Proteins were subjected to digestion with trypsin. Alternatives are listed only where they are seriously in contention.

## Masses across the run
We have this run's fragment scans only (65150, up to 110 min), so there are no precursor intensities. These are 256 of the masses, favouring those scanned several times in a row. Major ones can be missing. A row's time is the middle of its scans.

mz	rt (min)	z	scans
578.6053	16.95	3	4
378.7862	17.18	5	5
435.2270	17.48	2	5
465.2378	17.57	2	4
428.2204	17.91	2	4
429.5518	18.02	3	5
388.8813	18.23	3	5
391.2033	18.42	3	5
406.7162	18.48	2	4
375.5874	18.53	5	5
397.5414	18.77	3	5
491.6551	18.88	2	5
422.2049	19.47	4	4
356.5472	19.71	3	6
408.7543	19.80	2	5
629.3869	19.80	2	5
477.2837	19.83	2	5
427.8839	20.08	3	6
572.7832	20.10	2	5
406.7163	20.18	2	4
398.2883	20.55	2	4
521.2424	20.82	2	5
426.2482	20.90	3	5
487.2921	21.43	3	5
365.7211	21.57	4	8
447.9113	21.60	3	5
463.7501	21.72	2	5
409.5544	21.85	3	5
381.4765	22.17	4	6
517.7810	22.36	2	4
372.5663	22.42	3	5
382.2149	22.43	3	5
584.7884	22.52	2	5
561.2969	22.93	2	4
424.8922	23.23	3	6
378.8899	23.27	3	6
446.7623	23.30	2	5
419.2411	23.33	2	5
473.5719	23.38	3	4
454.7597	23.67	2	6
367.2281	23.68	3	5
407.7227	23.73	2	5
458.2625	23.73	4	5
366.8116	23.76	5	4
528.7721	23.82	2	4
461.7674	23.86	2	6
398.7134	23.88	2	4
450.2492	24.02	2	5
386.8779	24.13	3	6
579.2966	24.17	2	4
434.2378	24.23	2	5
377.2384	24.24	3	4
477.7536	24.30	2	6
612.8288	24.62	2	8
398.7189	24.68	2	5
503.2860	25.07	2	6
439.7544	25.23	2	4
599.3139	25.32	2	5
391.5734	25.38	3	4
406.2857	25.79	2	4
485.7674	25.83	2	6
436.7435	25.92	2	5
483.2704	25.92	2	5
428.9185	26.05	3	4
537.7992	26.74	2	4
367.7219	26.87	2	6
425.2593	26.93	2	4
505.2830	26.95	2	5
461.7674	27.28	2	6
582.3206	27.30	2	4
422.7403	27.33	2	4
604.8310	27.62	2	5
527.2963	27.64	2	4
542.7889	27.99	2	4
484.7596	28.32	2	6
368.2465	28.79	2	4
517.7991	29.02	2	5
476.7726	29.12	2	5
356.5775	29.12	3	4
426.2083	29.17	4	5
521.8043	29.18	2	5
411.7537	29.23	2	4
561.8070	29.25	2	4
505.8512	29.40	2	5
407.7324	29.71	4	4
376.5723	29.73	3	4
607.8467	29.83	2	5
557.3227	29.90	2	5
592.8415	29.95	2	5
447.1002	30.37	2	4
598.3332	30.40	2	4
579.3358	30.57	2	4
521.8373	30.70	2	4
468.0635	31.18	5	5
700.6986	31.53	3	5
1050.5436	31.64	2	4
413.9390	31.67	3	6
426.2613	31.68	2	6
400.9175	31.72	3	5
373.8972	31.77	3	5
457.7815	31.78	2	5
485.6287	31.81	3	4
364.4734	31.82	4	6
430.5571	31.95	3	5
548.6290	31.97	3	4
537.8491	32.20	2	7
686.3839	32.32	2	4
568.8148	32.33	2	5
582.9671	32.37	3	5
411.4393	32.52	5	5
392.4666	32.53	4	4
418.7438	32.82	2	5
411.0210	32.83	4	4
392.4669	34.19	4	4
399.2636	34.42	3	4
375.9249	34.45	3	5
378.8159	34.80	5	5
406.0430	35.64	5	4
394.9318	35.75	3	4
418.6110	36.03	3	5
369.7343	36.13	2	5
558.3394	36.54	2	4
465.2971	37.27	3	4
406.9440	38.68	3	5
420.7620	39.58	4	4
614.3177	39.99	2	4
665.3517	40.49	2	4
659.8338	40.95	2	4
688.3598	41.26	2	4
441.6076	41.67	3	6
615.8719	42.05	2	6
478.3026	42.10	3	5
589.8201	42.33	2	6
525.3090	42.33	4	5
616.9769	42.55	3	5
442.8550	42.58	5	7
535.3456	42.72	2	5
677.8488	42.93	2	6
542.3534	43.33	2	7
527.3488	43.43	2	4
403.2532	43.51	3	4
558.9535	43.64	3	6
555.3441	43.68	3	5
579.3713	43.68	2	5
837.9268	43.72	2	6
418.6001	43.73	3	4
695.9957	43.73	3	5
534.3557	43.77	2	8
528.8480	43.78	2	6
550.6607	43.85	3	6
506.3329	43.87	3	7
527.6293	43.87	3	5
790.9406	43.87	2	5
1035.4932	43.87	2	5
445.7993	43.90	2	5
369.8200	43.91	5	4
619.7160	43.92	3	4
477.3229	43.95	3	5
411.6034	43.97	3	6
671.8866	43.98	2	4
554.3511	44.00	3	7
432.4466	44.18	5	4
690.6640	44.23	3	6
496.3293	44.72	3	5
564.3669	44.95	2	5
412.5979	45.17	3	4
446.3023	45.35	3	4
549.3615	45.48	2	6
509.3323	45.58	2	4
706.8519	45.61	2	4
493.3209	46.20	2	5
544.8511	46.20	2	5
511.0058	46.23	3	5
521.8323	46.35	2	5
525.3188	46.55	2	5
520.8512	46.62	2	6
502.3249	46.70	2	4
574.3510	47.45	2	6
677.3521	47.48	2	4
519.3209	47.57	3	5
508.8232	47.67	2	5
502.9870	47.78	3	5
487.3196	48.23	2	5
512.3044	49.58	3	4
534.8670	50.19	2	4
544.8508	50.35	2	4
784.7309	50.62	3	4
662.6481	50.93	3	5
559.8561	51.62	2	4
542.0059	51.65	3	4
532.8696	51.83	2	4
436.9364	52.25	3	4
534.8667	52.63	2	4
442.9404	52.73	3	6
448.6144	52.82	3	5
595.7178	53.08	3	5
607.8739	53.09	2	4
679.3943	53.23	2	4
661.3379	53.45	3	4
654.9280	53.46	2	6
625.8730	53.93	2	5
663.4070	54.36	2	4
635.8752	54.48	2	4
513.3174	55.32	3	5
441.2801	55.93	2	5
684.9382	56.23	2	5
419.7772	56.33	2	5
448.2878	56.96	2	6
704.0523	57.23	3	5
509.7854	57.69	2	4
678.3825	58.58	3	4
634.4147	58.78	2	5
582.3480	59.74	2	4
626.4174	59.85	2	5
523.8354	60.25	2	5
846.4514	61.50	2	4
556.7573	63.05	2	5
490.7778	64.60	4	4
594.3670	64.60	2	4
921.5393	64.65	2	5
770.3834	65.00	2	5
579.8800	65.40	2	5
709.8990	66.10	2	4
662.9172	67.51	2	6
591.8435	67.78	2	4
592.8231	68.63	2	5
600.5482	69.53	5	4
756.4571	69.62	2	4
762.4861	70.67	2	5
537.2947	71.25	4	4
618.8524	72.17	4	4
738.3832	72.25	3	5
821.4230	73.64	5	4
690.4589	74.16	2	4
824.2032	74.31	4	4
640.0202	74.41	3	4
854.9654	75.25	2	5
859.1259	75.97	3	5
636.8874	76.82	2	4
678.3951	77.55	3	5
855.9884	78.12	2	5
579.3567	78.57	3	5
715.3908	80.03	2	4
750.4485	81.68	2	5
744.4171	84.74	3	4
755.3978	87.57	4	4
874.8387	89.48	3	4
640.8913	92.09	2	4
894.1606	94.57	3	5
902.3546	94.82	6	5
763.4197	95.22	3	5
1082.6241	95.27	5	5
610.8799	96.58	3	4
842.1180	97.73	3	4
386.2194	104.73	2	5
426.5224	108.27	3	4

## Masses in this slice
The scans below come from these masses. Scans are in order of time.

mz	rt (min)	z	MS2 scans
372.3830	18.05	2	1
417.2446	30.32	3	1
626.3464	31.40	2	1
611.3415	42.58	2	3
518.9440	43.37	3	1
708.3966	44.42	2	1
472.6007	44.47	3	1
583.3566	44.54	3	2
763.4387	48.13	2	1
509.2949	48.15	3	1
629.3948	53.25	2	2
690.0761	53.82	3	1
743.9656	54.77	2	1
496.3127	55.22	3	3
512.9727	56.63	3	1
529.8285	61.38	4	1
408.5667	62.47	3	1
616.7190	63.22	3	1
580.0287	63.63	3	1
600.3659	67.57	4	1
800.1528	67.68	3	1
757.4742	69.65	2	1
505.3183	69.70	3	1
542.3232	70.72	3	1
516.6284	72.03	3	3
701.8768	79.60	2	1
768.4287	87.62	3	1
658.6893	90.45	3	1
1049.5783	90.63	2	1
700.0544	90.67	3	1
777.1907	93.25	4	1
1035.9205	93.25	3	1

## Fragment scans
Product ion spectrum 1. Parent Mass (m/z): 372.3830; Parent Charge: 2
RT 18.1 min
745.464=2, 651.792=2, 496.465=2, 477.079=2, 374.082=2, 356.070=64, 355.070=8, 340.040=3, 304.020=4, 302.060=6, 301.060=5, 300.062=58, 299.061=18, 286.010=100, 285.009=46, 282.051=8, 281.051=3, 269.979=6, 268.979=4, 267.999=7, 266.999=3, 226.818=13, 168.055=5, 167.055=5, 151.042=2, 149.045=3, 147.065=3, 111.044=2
Labelled peaks: none
Peptide call: none found

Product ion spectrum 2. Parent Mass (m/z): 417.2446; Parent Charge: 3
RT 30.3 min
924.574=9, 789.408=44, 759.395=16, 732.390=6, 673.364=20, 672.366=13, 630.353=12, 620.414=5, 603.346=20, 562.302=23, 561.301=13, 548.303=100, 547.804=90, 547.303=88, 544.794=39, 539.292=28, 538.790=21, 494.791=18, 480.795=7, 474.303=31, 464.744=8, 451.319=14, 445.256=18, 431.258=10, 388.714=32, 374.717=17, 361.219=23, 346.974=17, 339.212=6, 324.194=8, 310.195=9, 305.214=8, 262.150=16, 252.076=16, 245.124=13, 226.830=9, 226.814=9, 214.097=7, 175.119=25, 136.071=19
Labelled peaks: y1 +R (175.12), y2 +S (262.15), y3 +V (361.22), y4 +I (474.30), y5 +E (603.35), y6 +E (732.39), y7 +G (789.41), b3++ +[+304.2071]-RGE (324.19), b4++ +E (388.71), b5++ +I (445.26), b6++ +V (494.79), y2-NH3 (245.12), b3-NH3 (630.35), b4-NH3 (759.40), tag ion (305.21)
Peptide call: [+304.2071]-RGEEIVSR
Estimated confidence: 99%
Close rivals: nothing close

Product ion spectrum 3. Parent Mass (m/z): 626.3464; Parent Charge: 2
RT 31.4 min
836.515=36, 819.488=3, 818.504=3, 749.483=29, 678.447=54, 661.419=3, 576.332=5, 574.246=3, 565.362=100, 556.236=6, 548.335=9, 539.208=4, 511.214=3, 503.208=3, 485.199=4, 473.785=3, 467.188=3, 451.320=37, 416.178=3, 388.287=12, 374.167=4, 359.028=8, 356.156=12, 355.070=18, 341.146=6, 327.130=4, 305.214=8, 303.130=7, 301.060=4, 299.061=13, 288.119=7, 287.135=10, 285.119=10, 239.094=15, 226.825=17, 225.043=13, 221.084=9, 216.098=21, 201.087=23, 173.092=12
Labelled peaks: y1 +K[+304.2071] (451.32), y2 +N (565.36), y3 +I (678.45), y4 +A (749.48), y5 +S (836.52), b2 +AE (201.09), b3 +S (288.12), b4 +Q (416.18), b5 +S (503.21), b6 +A (574.25), y2-NH3 (548.34), y3-NH3 (661.42), y5-H2O (818.50), y5-NH3 (819.49), y6-H2O++ (473.79), b5-H2O (485.20), b6-H2O (556.24), a2 (173.09), int(SQ) (216.10), int(SQS-H2O) (285.12), int(QSA) (287.14), int(SQS) (303.13), int(SQSA) (374.17), tag ion (305.21)
Peptide call: AESQSAINK[+304.2071]
Estimated confidence: 99%
Close rivals: nothing close

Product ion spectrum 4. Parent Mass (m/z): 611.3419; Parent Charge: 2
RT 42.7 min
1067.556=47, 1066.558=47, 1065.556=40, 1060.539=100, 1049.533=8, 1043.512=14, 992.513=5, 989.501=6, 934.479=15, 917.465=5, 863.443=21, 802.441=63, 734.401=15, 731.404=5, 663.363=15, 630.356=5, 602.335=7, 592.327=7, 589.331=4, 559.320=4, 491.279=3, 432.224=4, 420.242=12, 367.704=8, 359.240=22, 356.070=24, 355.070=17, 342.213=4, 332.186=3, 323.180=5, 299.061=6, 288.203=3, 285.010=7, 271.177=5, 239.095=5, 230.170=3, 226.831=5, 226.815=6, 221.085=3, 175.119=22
Labelled peaks: y1 +R (175.12), y2 +L (288.20), y3 +A (359.24), y5 +AE (559.32), y6 +A (630.36), y7 +T (731.40), y8 +A (802.44), b1 +[+304.2071]-D (420.24), b2 +A (491.28), b3 +T (592.33), b4 +A (663.36), b5 +A (734.40), b6 +E (863.44), b7 +A (934.48), y2-NH3 (271.18), y3-NH3 (342.21), p-H2O++ (602.34)
Peptide call: [+304.2071]-DATAAEALR
Estimated confidence: 99%
Close rivals: nothing close

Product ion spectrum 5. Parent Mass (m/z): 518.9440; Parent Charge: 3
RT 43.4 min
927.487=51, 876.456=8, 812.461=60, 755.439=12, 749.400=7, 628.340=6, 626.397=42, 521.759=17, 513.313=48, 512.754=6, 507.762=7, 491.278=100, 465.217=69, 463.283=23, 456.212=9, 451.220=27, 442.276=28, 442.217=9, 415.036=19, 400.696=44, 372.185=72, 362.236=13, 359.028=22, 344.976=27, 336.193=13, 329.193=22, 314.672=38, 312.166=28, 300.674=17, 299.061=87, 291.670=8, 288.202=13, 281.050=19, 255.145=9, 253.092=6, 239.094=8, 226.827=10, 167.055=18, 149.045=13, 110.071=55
Labelled peaks: y3 +GPR (329.19), y4 +I (442.28), y5 +A (513.31), y6 +L (626.40), y7 +E (755.44), y8 +G (812.46), y9 +D (927.49), b1 +[+304.2071]-G (362.24), b2 +E (491.28), b3 +H (628.34), b3++ (314.67), b4++ +D (372.19), b5++ +G (400.70), b6++ +E (465.22), b7++ +L (521.76), y2-NH3 (255.15), y3-NH3 (312.17), b6-H2O++ (456.21), b7-H2O++ (512.75), a2 (463.28), int(HD) (253.09), imm(H) (110.07)
Peptide call: [+304.2071]-GEHDGELAIGPR
Estimated confidence: 99%
Close rivals: nothing close

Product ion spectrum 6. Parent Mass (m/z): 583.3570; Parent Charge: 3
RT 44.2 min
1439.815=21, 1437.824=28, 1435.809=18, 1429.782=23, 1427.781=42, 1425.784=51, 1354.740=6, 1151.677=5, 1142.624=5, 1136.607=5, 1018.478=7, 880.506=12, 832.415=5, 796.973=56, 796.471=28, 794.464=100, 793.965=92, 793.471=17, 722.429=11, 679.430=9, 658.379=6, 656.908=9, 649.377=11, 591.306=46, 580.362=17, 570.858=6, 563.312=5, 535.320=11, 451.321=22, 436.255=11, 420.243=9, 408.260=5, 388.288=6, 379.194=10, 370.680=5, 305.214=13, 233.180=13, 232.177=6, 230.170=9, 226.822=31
Labelled peaks: y1 +K[+304.2071] (451.32), y2 +E (580.36), y3 +V (679.43), y4 +N (793.47), y5 +S (880.51), y6++ +K[+304.2071] (656.91), b1 +[+304.2071]-M (436.26), b4++ +K[+304.2071]SN (535.32), b6++ +VE (649.38), b5-NH3 (1151.68), a1 (408.26), tag ion (305.21)
Peptide call: [+304.2071]-MK[+304.2071]SNVEK[+304.2071]
Estimated confidence: 99%
Close rivals: nothing close

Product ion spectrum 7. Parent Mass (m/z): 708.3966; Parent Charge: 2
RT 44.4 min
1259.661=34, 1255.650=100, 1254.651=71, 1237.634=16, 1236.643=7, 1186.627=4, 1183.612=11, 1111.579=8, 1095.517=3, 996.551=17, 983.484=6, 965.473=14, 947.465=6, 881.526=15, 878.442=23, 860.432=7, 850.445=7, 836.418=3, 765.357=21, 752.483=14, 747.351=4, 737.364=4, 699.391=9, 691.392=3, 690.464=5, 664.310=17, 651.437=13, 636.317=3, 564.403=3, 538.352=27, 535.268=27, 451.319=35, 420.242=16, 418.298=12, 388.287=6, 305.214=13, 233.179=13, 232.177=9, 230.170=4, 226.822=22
Labelled peaks: y1 +K[+304.2071] (451.32), y2 +S (538.35), y3 +L (651.44), y4 +T (752.48), y5 +E (881.53), y6 +D (996.55), b1 +[+304.2071]-D (420.24), b2 +D (535.27), b3 +E (664.31), b4 +T (765.36), b5 +L (878.44), b6 +S (965.47), b4-H2O (747.35), b5-H2O (860.43), b6-H2O (947.47), a3 (636.32), a4 (737.36), a5 (850.45), p-H2O++ (699.39), tag ion (305.21)
Peptide call: [+304.2071]-DDETLSK[+304.2071]
Estimated confidence: 99%
Close rivals: nothing close

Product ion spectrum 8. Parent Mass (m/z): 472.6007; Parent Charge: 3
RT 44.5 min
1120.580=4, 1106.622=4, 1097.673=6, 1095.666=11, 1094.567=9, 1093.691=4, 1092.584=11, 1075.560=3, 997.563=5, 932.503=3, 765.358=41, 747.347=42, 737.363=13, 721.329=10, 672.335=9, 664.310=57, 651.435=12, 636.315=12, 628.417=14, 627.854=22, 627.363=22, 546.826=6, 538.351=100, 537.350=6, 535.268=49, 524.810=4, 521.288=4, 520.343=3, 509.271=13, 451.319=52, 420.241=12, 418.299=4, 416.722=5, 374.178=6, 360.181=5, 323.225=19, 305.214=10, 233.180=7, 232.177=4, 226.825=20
The same neutral mass as scan 7, at another charge and at about the same time. The peaks in common include that scan's b1, b2, b3, b4, y1, y2 and y3.
Labelled peaks: y1 +K[+304.2071] (451.32), y2 +S (538.35), y3 +L (651.44), b1 +[+304.2071]-D (420.24), b2 +D (535.27), b3 +E (664.31), b4 +T (765.36), y2-H2O (520.34), b4-H2O (747.35), a3 (636.32), a4 (737.36), tag ion (305.21)
Peptide call: [+304.2071]-DDETLSK[+304.2071]
Estimated confidence: 99%
Close rivals: nothing close

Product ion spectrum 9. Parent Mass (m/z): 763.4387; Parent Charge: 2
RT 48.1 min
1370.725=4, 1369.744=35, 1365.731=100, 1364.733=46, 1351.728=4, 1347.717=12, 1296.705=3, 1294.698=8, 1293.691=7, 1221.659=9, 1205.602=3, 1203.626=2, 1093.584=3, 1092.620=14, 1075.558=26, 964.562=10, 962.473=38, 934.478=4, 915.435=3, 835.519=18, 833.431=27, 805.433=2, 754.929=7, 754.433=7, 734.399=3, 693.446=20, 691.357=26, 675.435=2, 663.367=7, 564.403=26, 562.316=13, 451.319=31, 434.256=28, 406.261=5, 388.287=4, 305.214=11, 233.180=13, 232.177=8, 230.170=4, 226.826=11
Labelled peaks: y1 +K[+304.2071] (451.32), y2 +L (564.40), y3 +E (693.45), y5 +AA (835.52), y6 +E (964.56), y7 +Q (1092.62), b1 +[+304.2071]-E (434.26), b2 +Q (562.32), b3 +E (691.36), b5 +AA (833.43), b6 +E (962.47), b7 +L (1075.56), y3-H2O (675.44), a1 (406.26), a3 (663.37), a5 (805.43), a6 (934.48), p-H2O++ (754.43), p-NH3++ (754.93), tag ion (305.21)
Peptide call: [+304.2071]-EQEAAELK[+304.2071]
Estimated confidence: 99%
Close rivals: nothing close

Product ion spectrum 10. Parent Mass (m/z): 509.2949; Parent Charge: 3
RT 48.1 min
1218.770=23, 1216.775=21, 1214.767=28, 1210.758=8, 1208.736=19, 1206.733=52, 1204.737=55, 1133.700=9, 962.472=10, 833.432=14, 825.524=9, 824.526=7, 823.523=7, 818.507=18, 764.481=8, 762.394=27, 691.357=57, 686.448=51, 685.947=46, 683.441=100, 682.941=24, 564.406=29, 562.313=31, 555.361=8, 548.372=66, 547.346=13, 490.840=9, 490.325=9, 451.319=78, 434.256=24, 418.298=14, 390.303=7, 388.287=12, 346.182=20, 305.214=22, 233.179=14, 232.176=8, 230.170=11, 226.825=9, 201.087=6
The same neutral mass as scan 9, in a different charge state and at about the same time. Shared peaks include scan 9's b1, b2, b3, b5, b6, y1 and y2.
Labelled peaks: y1 +K[+304.2071] (451.32), y2 +L (564.41), y4 +AE (764.48), b1 +[+304.2071]-E (434.26), b2 +Q (562.31), b3 +E (691.36), b4 +A (762.39), b5 +A (833.43), b6 +E (962.47), tag ion (305.21)
Peptide call: [+304.2071]-EQEAAELK[+304.2071]
Estimated confidence: 99%
Close rivals: nothing close

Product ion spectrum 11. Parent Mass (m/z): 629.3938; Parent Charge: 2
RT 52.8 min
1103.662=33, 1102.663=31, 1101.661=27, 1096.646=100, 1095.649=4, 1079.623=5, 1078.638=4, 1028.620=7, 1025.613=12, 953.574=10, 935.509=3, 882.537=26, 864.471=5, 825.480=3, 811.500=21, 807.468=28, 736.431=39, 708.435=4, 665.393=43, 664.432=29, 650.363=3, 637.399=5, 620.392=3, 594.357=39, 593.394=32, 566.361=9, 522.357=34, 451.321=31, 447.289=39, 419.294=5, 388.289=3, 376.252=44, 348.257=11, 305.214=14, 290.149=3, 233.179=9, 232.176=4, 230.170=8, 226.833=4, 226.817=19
Labelled peaks: y1 +K[+304.2071] (451.32), y2 +A (522.36), y3 +A (593.39), y4 +A (664.43), y5 +F (811.50), y6 +A (882.54), b1 +[+304.2071]-A (376.25), b2 +A (447.29), b3 +F (594.36), b4 +A (665.39), b5 +A (736.43), b6 +A (807.47), a1 (348.26), a2 (419.29), a3 (566.36), a4 (637.40), a5 (708.44), p-H2O++ (620.39), int(AFA) (290.15), tag ion (305.21)
Peptide call: [+304.2071]-AAFAAAK[+304.2071]
Estimated confidence: 99%
Close rivals: nothing close

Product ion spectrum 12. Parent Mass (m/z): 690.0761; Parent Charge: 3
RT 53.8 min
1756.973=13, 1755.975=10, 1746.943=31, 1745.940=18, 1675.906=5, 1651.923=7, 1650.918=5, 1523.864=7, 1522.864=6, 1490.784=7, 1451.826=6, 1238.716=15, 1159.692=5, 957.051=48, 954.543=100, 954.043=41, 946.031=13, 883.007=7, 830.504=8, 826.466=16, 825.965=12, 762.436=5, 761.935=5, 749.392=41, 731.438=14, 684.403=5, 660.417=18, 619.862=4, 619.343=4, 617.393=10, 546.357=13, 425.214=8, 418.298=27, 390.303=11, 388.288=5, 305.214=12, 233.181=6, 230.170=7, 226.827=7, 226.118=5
Labelled peaks: y3 +SYR (425.21), y6 +PQV (749.39), y8 +GK[+304.2071] (1238.72), y8++ (619.86), y10 +NV (1451.83), y11 +A (1522.86), y11++ (761.94), y12 +Q (1650.92), y12++ (825.97), b1 +[+304.2071]-I (418.30), b2 +Q (546.36), b3 +A (617.39), b4 +N (731.44), b5 +V (830.50), b7++ +GK[+304.2071] (660.42), a1 (390.30), p-NH3+++ (684.40), tag ion (305.21), y11++ isotope (762.44), y12++ isotope (826.47), y11 isotope (1523.86), y12 isotope (1651.92)
Peptide call: [+304.2071]-IQANVGK[+304.2071]PQVSYR
Estimated confidence: 99%
Close rivals: nothing close

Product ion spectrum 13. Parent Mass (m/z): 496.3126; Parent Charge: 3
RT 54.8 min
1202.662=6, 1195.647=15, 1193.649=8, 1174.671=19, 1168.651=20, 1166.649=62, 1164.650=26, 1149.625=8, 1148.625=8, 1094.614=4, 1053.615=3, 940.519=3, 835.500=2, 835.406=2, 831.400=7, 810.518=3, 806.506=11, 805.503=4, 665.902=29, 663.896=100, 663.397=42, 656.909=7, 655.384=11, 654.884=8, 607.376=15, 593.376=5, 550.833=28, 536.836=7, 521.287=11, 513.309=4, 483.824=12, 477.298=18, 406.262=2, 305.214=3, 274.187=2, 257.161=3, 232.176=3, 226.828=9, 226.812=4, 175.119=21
Labelled peaks: y1 +R (175.12), y2 +V (274.19), y5++ +K[+304.2071]FI (483.82), b1 +[+304.2071]-T (406.26), b2 +D (521.29), b3++ +K[+304.2071] (477.30), b4++ +F (550.83), b5++ +I (607.38), b6++ +V (656.91), y2-NH3 (257.16), tag ion (305.21)
Peptide call: [+304.2071]-TDK[+304.2071]FIVR
Estimated confidence: 99%
Close rivals: nothing close

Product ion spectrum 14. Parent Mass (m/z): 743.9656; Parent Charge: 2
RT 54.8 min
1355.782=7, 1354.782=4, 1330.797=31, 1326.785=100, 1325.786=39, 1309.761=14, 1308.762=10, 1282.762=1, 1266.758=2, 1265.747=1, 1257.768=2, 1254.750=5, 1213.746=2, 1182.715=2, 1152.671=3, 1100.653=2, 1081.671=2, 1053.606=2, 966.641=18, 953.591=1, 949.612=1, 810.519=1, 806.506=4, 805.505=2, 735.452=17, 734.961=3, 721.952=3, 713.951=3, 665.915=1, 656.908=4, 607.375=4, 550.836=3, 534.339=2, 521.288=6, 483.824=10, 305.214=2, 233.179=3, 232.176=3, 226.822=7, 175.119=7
The same neutral mass as scan 13, in a different charge state and at about the same time. Shared peaks include that scan's b2, b4++, b5++, b6++, y1 and y5++.
Labelled peaks: y1 +R (175.12), y4 +FIV (534.34), y5 +K[+304.2071] (966.64), y5++ (483.82), y6 +D (1081.67), b2 +[+304.2071]-TD (521.29), b3 +K[+304.2071] (953.59), b4 +F (1100.65), b4++ (550.84), b5 +I (1213.75), b5++ (607.38), b6++ +V (656.91), y5-NH3 (949.61), p-H2O++ (734.96), p-NH3++ (735.45), tag ion (305.21)
Peptide call: [+304.2071]-TDK[+304.2071]FIVR
Estimated confidence: 99%
Close rivals: nothing close

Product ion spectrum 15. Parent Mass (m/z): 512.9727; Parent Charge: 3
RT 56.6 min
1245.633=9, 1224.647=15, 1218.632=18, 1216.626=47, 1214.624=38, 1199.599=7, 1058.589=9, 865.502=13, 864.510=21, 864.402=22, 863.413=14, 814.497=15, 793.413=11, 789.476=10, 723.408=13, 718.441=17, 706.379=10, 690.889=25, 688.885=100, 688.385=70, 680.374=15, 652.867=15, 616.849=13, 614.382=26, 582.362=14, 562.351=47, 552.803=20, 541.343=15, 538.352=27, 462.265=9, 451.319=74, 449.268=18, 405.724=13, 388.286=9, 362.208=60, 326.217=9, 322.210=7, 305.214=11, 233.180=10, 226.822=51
Labelled peaks: y1 +K[+304.2071] (451.32), y2 +Y (614.38), y4 +SL (814.50), b3 +[+304.2071]-RFD (723.41), b3++ (362.21), b4++ +S (405.72), b5++ +L (462.27), y6-H2O (1058.59), b3-NH3 (706.38), b4-NH3 (793.41), tag ion (305.21)
Peptide call: [+304.2071]-RFDSLYK[+304.2071]
Estimated confidence: 98%
Close rivals: nothing close

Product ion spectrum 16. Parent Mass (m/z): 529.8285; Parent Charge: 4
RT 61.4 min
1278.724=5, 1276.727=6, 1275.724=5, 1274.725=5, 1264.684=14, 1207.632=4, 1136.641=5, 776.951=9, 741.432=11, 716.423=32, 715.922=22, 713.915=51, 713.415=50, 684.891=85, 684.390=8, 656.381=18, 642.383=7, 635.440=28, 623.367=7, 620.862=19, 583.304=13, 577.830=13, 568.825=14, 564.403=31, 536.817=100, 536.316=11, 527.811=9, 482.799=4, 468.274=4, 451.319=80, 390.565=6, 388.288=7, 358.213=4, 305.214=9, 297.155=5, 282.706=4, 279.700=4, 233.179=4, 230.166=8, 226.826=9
Labelled peaks: y1 +K[+304.2071] (451.32), y2 +I (564.40), y2++ (282.71), y3 +A (635.44), b1 +[+304.2071]-Y (468.27), b2 +N[+0.9840] (583.30), b4++ +GK[+304.2071] (536.82), b6++ +PA (620.86), b7++ +A (656.38), b8++ +G (684.89), b9++ +I (741.43), b10++ +A (776.95), b4-H2O++ (527.81), int(PAAG) (297.16), tag ion (305.21)
Peptide call: [+304.2071]-YN[+0.9840]GK[+304.2071]PAAGIAIK[+304.2071]
Estimated confidence: 99%
Close rivals: nothing close

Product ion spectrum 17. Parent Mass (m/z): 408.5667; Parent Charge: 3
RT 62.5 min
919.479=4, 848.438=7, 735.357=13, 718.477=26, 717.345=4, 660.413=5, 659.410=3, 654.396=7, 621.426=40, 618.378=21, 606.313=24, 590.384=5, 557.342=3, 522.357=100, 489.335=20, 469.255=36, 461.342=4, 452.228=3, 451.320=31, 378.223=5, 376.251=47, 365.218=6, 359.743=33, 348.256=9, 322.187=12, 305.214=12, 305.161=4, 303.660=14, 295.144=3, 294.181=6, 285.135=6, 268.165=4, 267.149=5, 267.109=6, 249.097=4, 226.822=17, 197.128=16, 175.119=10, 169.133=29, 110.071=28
Labelled peaks: y1 +R (175.12), y2 +F (322.19), y3 +F (469.26), y4 +H (606.31), y4++ (303.66), y5 +E (735.36), y6 +I (848.44), b1 +[+304.2071]-A (376.25), b2 +I (489.34), b3 +E (618.38), b4++ +H (378.22), y2-NH3 (305.16), y3-NH3 (452.23), y4-NH3++ (295.14), y5-H2O (717.35), a1 (348.26), a2 (461.34), a3 (590.38), int(EH-H2O) (249.10), int(EH) (267.11), int(HF) (285.14), imm(H) (110.07), tag ion (305.21)
Peptide call: [+304.2071]-AIEHFFR
Estimated confidence: 99%
Close rivals: nothing close

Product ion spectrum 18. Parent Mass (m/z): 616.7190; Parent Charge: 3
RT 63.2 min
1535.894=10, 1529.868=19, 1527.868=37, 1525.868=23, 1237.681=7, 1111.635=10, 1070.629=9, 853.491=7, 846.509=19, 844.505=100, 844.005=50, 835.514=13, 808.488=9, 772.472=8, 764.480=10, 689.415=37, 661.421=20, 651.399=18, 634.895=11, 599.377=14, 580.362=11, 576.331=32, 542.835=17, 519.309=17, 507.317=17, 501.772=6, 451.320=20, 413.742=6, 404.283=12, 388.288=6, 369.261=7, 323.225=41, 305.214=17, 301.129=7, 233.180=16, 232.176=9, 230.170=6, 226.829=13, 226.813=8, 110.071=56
Labelled peaks: y1 +K[+304.2071] (451.32), y2 +E (580.36), y3 +A (651.40), y4 +L (764.48), y5 +A (835.51), y7 +FE (1111.64), b1++ +[+304.2071]-K[+304.2071] (369.26), b3++ +FE (507.32), b4++ +A (542.84), b5++ +L (599.38), b6++ +A (634.90), tag ion (305.21)
Peptide call: [+304.2071]-K[+304.2071]FEALAEK[+304.2071]
Estimated confidence: 99%
Close rivals: nothing close

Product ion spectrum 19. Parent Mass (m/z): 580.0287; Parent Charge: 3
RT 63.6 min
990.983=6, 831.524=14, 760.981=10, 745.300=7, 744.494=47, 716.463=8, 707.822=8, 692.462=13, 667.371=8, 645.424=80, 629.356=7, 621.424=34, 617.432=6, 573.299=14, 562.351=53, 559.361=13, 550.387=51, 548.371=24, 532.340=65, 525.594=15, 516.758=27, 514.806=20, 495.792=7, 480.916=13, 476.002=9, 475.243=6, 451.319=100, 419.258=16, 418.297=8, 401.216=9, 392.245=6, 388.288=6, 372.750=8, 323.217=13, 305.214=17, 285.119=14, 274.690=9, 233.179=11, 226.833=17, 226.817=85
Labelled peaks: y1 +K[+304.2071] (451.32), y2 +V (550.39), y3 +A (621.42), y4 +A (692.46), b1 +[+304.2071]-N (419.26), b2 +L (532.34), b3 +I (645.42), b4 +V (744.49), b5 +S (831.52), a3 (617.43), tag ion (305.21)
Peptide call: [+304.2071]-NLIVSNTAAVK[+304.2071]
Estimated confidence: 99%
Close rivals: nothing close

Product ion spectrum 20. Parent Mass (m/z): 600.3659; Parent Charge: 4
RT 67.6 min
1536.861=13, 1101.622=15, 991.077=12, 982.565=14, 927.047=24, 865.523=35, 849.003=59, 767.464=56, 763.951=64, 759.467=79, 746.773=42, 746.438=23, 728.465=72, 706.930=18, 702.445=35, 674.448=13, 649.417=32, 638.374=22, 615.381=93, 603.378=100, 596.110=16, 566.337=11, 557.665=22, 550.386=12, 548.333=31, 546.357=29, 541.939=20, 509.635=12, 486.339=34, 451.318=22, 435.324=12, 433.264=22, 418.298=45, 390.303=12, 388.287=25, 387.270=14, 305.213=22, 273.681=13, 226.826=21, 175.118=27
Labelled peaks: y1 +R (175.12), y3 +IV (387.27), y4 +V (486.34), y5 +E (615.38), y6 +I (728.47), y7 +H (865.52), y7++ (433.26), y8++ +K[+304.2071] (649.42), y9++ +D (706.93), y10++ +N (763.95), y10+++ (509.64), y12++ +GI (849.00), y12+++ (566.34), y14++ +GV (927.05), y15++ +Q (991.08), b1 +[+304.2071]-L (418.30), b2 +Q (546.36), b3 +G (603.38), b4 +V (702.45), b5 +G (759.47), b8 +IND (1101.62), b9++ +K[+304.2071] (767.46), b10+++ +H (557.67), b12+++ +IE (638.37), y15-NH3++ (982.57), a1 (390.30), a4 (674.45), p-NH3++++ (596.11), int(DK[+304.2071]) (548.33), tag ion (305.21)
Peptide call: [+304.2071]-LQGVGINDK[+304.2071]HIEVIVR
Estimated confidence: 99%
Close rivals: nothing close

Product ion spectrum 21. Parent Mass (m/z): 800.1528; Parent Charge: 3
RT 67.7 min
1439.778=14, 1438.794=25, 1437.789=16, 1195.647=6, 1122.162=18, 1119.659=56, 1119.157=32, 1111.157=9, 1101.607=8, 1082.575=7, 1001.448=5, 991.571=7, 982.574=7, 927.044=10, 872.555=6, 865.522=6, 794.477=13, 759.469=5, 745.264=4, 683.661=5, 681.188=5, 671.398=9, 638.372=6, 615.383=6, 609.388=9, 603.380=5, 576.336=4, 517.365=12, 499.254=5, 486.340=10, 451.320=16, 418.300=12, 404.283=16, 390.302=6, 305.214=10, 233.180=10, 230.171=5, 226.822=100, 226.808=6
The same neutral mass as scan 20, in a different charge state and at about the same time. Shared peaks include scan 20's b1, b3, b5, b8, y4, y5, y7 and y14++.
Labelled peaks: y4 (486.34), y5 +E (615.38), y7 +HI (865.52), y14++ (927.04), b1 +[+304.2071]-L (418.30), b3 +QG (603.38), b5 +VG (759.47), b6 +I (872.56), b8 +ND (1101.61), y15-NH3++ (982.57), a1 (390.30), p-NH3+++ (794.48), tag ion (305.21)
Peptide call: [+304.2071]-LQGVGINDK[+304.2071]HIEVIVR
Estimated confidence: 99%
Close rivals: nothing close

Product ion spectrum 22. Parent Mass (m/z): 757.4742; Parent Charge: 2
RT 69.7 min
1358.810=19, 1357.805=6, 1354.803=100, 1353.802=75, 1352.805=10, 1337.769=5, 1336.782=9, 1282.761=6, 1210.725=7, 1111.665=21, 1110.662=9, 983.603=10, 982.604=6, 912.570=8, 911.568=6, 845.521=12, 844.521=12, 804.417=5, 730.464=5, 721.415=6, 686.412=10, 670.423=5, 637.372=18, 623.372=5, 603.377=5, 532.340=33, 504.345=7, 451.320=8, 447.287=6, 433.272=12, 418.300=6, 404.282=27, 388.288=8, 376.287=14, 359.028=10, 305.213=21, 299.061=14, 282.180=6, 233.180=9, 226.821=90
Labelled peaks: y6 (670.42), y9 +GLA (911.57), y10 +A (982.60), y11 +Q (1110.66), b1 +[+304.2071]-V (404.28), b2 +Q (532.34), b3 +A (603.38), b6 +GLA (844.52), a1 (376.29), a2 (504.35), tag ion (305.21), b6 isotope (845.52)
Peptide call: [+304.2071]-VQAGLAPALITR
Estimated confidence: 90%
Close rivals: nothing close

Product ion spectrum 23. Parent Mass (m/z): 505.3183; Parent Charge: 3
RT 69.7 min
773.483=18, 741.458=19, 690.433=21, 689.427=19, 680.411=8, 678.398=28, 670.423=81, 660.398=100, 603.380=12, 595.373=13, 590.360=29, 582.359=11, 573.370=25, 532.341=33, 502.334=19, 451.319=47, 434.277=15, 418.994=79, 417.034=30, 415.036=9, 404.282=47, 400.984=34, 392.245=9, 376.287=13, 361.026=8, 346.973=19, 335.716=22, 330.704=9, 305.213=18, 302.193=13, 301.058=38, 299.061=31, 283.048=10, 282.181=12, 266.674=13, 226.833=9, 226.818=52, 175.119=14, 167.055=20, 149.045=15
Same neutral mass as scan 22, at another charge and at about the same time. The peaks in common include scan 22's b1, b2, b3 and y6.
Labelled peaks: y1 +R (175.12), y4 +LIT (502.33), y5 +A (573.37), y6 +P (670.42), y6++ (335.72), y7 +A (741.46), b1 +[+304.2071]-V (404.28), b2 +Q (532.34), b3 +A (603.38), b4 +G (660.40), b5 +L (773.48), a1 (376.29), int(LAP) (282.18), tag ion (305.21)
Peptide call: [+304.2071]-VQAGLAPALITR
Estimated confidence: 99%
Close rivals: nothing close

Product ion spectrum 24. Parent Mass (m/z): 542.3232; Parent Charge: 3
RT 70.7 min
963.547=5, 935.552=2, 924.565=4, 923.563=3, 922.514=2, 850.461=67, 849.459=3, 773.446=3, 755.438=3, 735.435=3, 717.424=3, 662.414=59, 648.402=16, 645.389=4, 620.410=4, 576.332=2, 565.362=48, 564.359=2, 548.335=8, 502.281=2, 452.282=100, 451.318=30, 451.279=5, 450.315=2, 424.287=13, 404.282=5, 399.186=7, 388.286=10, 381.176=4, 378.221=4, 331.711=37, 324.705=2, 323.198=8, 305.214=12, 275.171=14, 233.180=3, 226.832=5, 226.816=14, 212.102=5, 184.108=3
Labelled peaks: y1 +K[+304.2071] (451.32), y2 +N (565.36), y3 +P (662.41), y3++ (331.71), b1 +[+304.2071]-F (452.28), b3 +PV (648.40), b4 +S (735.44), b5 +D (850.46), b6 +L (963.55), y2-NH3 (548.34), y3-NH3 (645.39), y3-NH3++ (323.20), b4-H2O (717.42), a1 (424.29), a3 (620.41), a6 (935.55), int(PN-CO) (184.11), int(PN) (212.10), int(PVSD) (399.19), tag ion (305.21)
Peptide call: [+304.2071]-FPVSDLPNK[+304.2071]
Estimated confidence: 99%
Close rivals: nothing close

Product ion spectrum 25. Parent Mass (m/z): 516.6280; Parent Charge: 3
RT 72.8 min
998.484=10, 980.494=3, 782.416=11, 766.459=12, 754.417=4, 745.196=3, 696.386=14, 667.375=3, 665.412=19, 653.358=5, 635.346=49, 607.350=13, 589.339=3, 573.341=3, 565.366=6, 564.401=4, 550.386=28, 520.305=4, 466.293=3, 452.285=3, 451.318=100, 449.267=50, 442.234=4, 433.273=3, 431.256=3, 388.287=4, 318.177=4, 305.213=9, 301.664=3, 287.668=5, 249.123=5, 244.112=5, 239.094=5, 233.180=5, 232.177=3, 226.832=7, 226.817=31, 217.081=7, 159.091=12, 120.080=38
Labelled peaks: none
Peptide call: none found

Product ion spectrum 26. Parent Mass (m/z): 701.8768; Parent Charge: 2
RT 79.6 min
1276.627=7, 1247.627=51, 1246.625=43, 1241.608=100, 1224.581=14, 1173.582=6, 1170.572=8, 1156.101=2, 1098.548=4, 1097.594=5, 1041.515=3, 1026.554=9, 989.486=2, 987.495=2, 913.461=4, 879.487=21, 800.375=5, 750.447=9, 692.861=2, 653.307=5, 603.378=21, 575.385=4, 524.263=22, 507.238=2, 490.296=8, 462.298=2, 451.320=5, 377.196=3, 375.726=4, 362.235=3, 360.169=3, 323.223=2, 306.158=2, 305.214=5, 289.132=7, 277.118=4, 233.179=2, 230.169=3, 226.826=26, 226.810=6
Labelled peaks: y2 +MR (306.16), y3 +A (377.20), y4 +F (524.26), y5 +E (653.31), y6 +F (800.38), y7 +I (913.46), y8 +Q (1041.52), b1 +[+304.2071]-G (362.24), b2 +Q (490.30), b3 +I (603.38), b4 +F (750.45), b5 +E (879.49), b6 +F (1026.55), b7 +A (1097.59), y2-NH3 (289.13), y3-NH3 (360.17), y4-NH3 (507.24), a2 (462.30), a3 (575.39), tag ion (305.21)
Peptide call: [+304.2071]-GQIFEFAMR
Estimated confidence: 99%
Close rivals: nothing close

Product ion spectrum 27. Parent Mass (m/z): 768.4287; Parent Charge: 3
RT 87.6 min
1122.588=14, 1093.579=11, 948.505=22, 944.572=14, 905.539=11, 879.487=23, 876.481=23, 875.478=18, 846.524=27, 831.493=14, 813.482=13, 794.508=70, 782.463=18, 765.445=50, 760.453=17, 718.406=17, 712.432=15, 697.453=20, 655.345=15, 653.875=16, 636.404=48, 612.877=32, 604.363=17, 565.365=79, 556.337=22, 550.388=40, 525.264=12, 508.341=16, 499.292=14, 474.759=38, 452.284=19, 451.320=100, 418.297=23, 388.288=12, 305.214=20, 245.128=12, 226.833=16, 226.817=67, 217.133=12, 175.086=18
Labelled peaks: y1 +K[+304.2071] (451.32), y2 +V (550.39), y3 +F (697.45), y4 +P (794.51), b1 +[+304.2071]-F (452.28), b2 +L (565.37), b3 +A (636.40), b4 +E (765.45), b5 +N (879.49), y5-NH3 (905.54), int(PF-CO) (217.13), int(PF) (245.13), tag ion (305.21)
Peptide call: [+304.2071]-FLAENC[+57.0215]LLDQPFVK[+304.2071] with an M+1 precursor
Estimated confidence: 98%
Close rivals: nothing close

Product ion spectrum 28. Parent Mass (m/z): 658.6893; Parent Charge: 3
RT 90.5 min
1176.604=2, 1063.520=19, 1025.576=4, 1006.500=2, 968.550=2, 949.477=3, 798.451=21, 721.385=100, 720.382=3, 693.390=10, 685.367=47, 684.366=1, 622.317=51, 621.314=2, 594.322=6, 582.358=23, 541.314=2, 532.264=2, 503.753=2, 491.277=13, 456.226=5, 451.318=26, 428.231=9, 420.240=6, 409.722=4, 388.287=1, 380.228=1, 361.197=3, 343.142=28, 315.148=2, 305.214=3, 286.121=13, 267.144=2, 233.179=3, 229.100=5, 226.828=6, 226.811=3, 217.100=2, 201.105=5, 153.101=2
Labelled peaks: y1 +K[+304.2071] (451.32), y2 +M (582.36), y3 +C (685.37), y4 +L (798.45), y6 +GL (968.55), y7 +G (1025.58), b1 +[+304.2071]-D (420.24), b2 +A (491.28), b3 +M (622.32), b4 +V (721.39), b6 +PM (949.48), b7 +G (1006.50), b8 +G (1063.52), b9 +L (1176.60), a3 (594.32), a4 (693.39), int(PM-CO) (201.11), int(LC) (217.10), int(PM) (229.10), int(PMG) (286.12), int(PMGG) (343.14), int(PMGGL) (456.23), tag ion (305.21)
Peptide call: [+304.2071]-DAMVPMGGLLCMK[+304.2071]
Estimated confidence: 99%
Close rivals: nothing close

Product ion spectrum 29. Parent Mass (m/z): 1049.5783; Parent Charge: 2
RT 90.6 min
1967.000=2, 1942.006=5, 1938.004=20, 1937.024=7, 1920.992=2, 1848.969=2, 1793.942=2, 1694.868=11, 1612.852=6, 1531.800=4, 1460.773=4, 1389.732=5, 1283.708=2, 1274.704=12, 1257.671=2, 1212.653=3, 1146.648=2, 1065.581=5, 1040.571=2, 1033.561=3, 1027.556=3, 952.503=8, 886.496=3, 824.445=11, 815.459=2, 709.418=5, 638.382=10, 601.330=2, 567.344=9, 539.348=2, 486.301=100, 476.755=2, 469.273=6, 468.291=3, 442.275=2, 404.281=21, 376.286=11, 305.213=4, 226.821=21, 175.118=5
Labelled peaks: y1 +R (175.12), y4 +PTL (486.30), y5 +D (601.33), y7 +TL (815.46), y8 +A (886.50), y9 +F (1033.56), y10 +L (1146.65), y11 +Q (1274.70), y12 +D (1389.73), y13 +A (1460.77), y14 +A (1531.80), y15 +Y (1694.87), b1 +[+304.2071]-V (404.28), b2 +Y (567.34), b3 +A (638.38), b4 +A (709.42), b5 +D (824.45), b6 +Q (952.50), b7 +L (1065.58), b8 +F (1212.65), b12 (1612.85), y4-H2O (468.29), y4-NH3 (469.27), y11-NH3 (1257.67), a1 (376.29), a2 (539.35), p-H2O++ (1040.57), tag ion (305.21)
Peptide call: [+304.2071]-VYAADQLFATLDPTLR
Estimated confidence: 99%
Close rivals: nothing close

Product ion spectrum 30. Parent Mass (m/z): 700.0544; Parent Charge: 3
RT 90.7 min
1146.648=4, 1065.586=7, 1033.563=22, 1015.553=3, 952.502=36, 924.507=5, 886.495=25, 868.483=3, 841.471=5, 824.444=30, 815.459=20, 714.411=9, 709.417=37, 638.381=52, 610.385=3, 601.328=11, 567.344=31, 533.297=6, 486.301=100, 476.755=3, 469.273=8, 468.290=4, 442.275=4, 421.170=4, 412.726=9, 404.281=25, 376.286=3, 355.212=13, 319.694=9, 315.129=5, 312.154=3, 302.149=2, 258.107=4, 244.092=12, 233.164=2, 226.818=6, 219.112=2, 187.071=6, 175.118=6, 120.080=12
The same neutral mass as scan 29, in a different charge state and at about the same time. The peaks in common include that scan's b7, y1, y4, y5, y7, y8, y9 and y10.
Labelled peaks: y1 +R (175.12), y4 +PTL (486.30), y5 +D (601.33), y6 +L (714.41), y7 +T (815.46), y8 +A (886.50), y9 +F (1033.56), y10 +L (1146.65), b1 +[+304.2071]-V (404.28), b2 +Y (567.34), b3 +A (638.38), b4 +A (709.42), b5 +D (824.44), b6 +Q (952.50), b7 +L (1065.59), y4-H2O (468.29), y4-NH3 (469.27), y8-H2O (868.48), y9-H2O (1015.55), a1 (376.29), a3 (610.39), a6 (924.51), int(AD) (187.07), int(FA) (219.11), int(DQ) (244.09), int(AAD) (258.11), int(ADQ) (315.13), int(YAAD) (421.17), imm(F) (120.08)
Peptide call: [+304.2071]-VYAADQLFATLDPTLR
Estimated confidence: 99%
Close rivals: nothing close

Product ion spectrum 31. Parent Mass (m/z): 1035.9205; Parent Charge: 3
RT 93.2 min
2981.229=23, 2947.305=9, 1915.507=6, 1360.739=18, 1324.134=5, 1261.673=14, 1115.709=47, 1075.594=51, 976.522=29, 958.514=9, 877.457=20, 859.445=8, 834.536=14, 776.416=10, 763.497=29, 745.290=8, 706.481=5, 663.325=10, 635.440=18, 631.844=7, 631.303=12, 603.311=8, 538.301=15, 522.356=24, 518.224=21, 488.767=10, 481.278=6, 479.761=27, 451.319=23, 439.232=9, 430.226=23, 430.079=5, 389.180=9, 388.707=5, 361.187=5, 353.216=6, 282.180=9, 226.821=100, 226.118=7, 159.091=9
Labelled peaks: y1 +K[+304.2071] (451.32), y2 +A (522.36), y3 +L (635.44), y4 +A (706.48), y5 +G (763.50), y6 +A (834.54), y9 +PLA (1115.71), b3 +[+304.2071]-DEN (663.33), b4 +I (776.42), b5 +T (877.46), b6 +V (976.52), b7 +V (1075.59), b8 +W (1261.67), b9 +V (1360.74), b5-H2O (859.45), b6-H2O (958.51), int(PGA) (226.12), int(PLA) (282.18), int(PLAA) (353.22), int(PGAY) (389.18), int(PLAAGA) (481.28), int(PGAYE) (518.22), int(PGAYEL) (631.30), imm(W) (159.09)
Peptide call: [+304.2071]-DENITVVWVPGAYELPLAAGALAK[+304.2071]
Estimated confidence: 99%
Close rivals: nothing close

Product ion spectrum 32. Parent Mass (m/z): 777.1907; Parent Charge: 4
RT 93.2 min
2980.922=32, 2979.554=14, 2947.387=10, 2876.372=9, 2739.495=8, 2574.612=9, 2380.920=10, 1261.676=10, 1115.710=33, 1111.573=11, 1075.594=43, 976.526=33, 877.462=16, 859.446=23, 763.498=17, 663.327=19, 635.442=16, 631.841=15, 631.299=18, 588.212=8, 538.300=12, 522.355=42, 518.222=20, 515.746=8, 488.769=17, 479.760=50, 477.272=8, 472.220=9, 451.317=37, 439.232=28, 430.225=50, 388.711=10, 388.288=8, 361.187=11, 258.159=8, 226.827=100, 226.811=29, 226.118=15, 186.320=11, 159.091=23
Same neutral mass as scan 31, in a different charge state and at about the same time. Recurring here: that scan's b6, b7, b8, y1, y2, y3, y5 and y9.
Labelled peaks: y1 +K[+304.2071] (451.32), y2 +A (522.36), y3 +L (635.44), y5 +GA (763.50), y9 (1115.71), b3 +[+304.2071]-DEN (663.33), b5 +IT (877.46), b6 +V (976.53), b7 +V (1075.59), b8 +W (1261.68), b5-H2O (859.45), int(PGA) (226.12), int(PGAYE) (518.22), imm(W) (159.09)
Peptide call: [+304.2071]-DENITVVWVPGAYELPLAAGALAK[+304.2071]
Estimated confidence: 90%
Close rivals: nothing close

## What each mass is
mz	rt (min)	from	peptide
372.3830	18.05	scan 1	not assigned
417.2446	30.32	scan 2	[+304.2071]-RGEEIVSR
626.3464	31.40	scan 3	AESQSAINK[+304.2071]
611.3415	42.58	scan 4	[+304.2071]-DATAAEALR
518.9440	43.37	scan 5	[+304.2071]-GEHDGELAIGPR
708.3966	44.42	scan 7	[+304.2071]-DDETLSK[+304.2071]
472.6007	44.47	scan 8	[+304.2071]-DDETLSK[+304.2071]
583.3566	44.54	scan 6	[+304.2071]-MK[+304.2071]SNVEK[+304.2071]
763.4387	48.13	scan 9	[+304.2071]-EQEAAELK[+304.2071]
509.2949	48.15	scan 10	[+304.2071]-EQEAAELK[+304.2071]
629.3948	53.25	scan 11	[+304.2071]-AAFAAAK[+304.2071]
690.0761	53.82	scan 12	[+304.2071]-IQANVGK[+304.2071]PQVSYR
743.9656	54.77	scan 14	[+304.2071]-TDK[+304.2071]FIVR
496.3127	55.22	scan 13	[+304.2071]-TDK[+304.2071]FIVR
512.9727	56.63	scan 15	[+304.2071]-RFDSLYK[+304.2071]
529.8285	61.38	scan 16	[+304.2071]-YN[+0.9840]GK[+304.2071]PAAGIAIK[+304.2071]
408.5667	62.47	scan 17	[+304.2071]-AIEHFFR
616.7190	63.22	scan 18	[+304.2071]-K[+304.2071]FEALAEK[+304.2071]
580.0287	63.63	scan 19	[+304.2071]-NLIVSNTAAVK[+304.2071]
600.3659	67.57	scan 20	[+304.2071]-LQGVGINDK[+304.2071]HIEVIVR
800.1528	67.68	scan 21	[+304.2071]-LQGVGINDK[+304.2071]HIEVIVR
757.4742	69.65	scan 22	[+304.2071]-VQAGLAPALITR
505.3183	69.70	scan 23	[+304.2071]-VQAGLAPALITR
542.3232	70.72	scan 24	[+304.2071]-FPVSDLPNK[+304.2071]
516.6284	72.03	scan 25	not assigned
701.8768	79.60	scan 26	[+304.2071]-GQIFEFAMR
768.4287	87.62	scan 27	[+304.2071]-FLAENC[+57.0215]LLDQPFVK[+304.2071] with an M+1 precursor
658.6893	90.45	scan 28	[+304.2071]-DAMVPMGGLLCMK[+304.2071]
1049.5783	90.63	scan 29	[+304.2071]-VYAADQLFATLDPTLR
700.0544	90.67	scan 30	[+304.2071]-VYAADQLFATLDPTLR
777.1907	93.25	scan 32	[+304.2071]-DENITVVWVPGAYELPLAAGALAK[+304.2071]
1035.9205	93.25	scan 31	[+304.2071]-DENITVVWVPGAYELPLAAGALAK[+304.2071]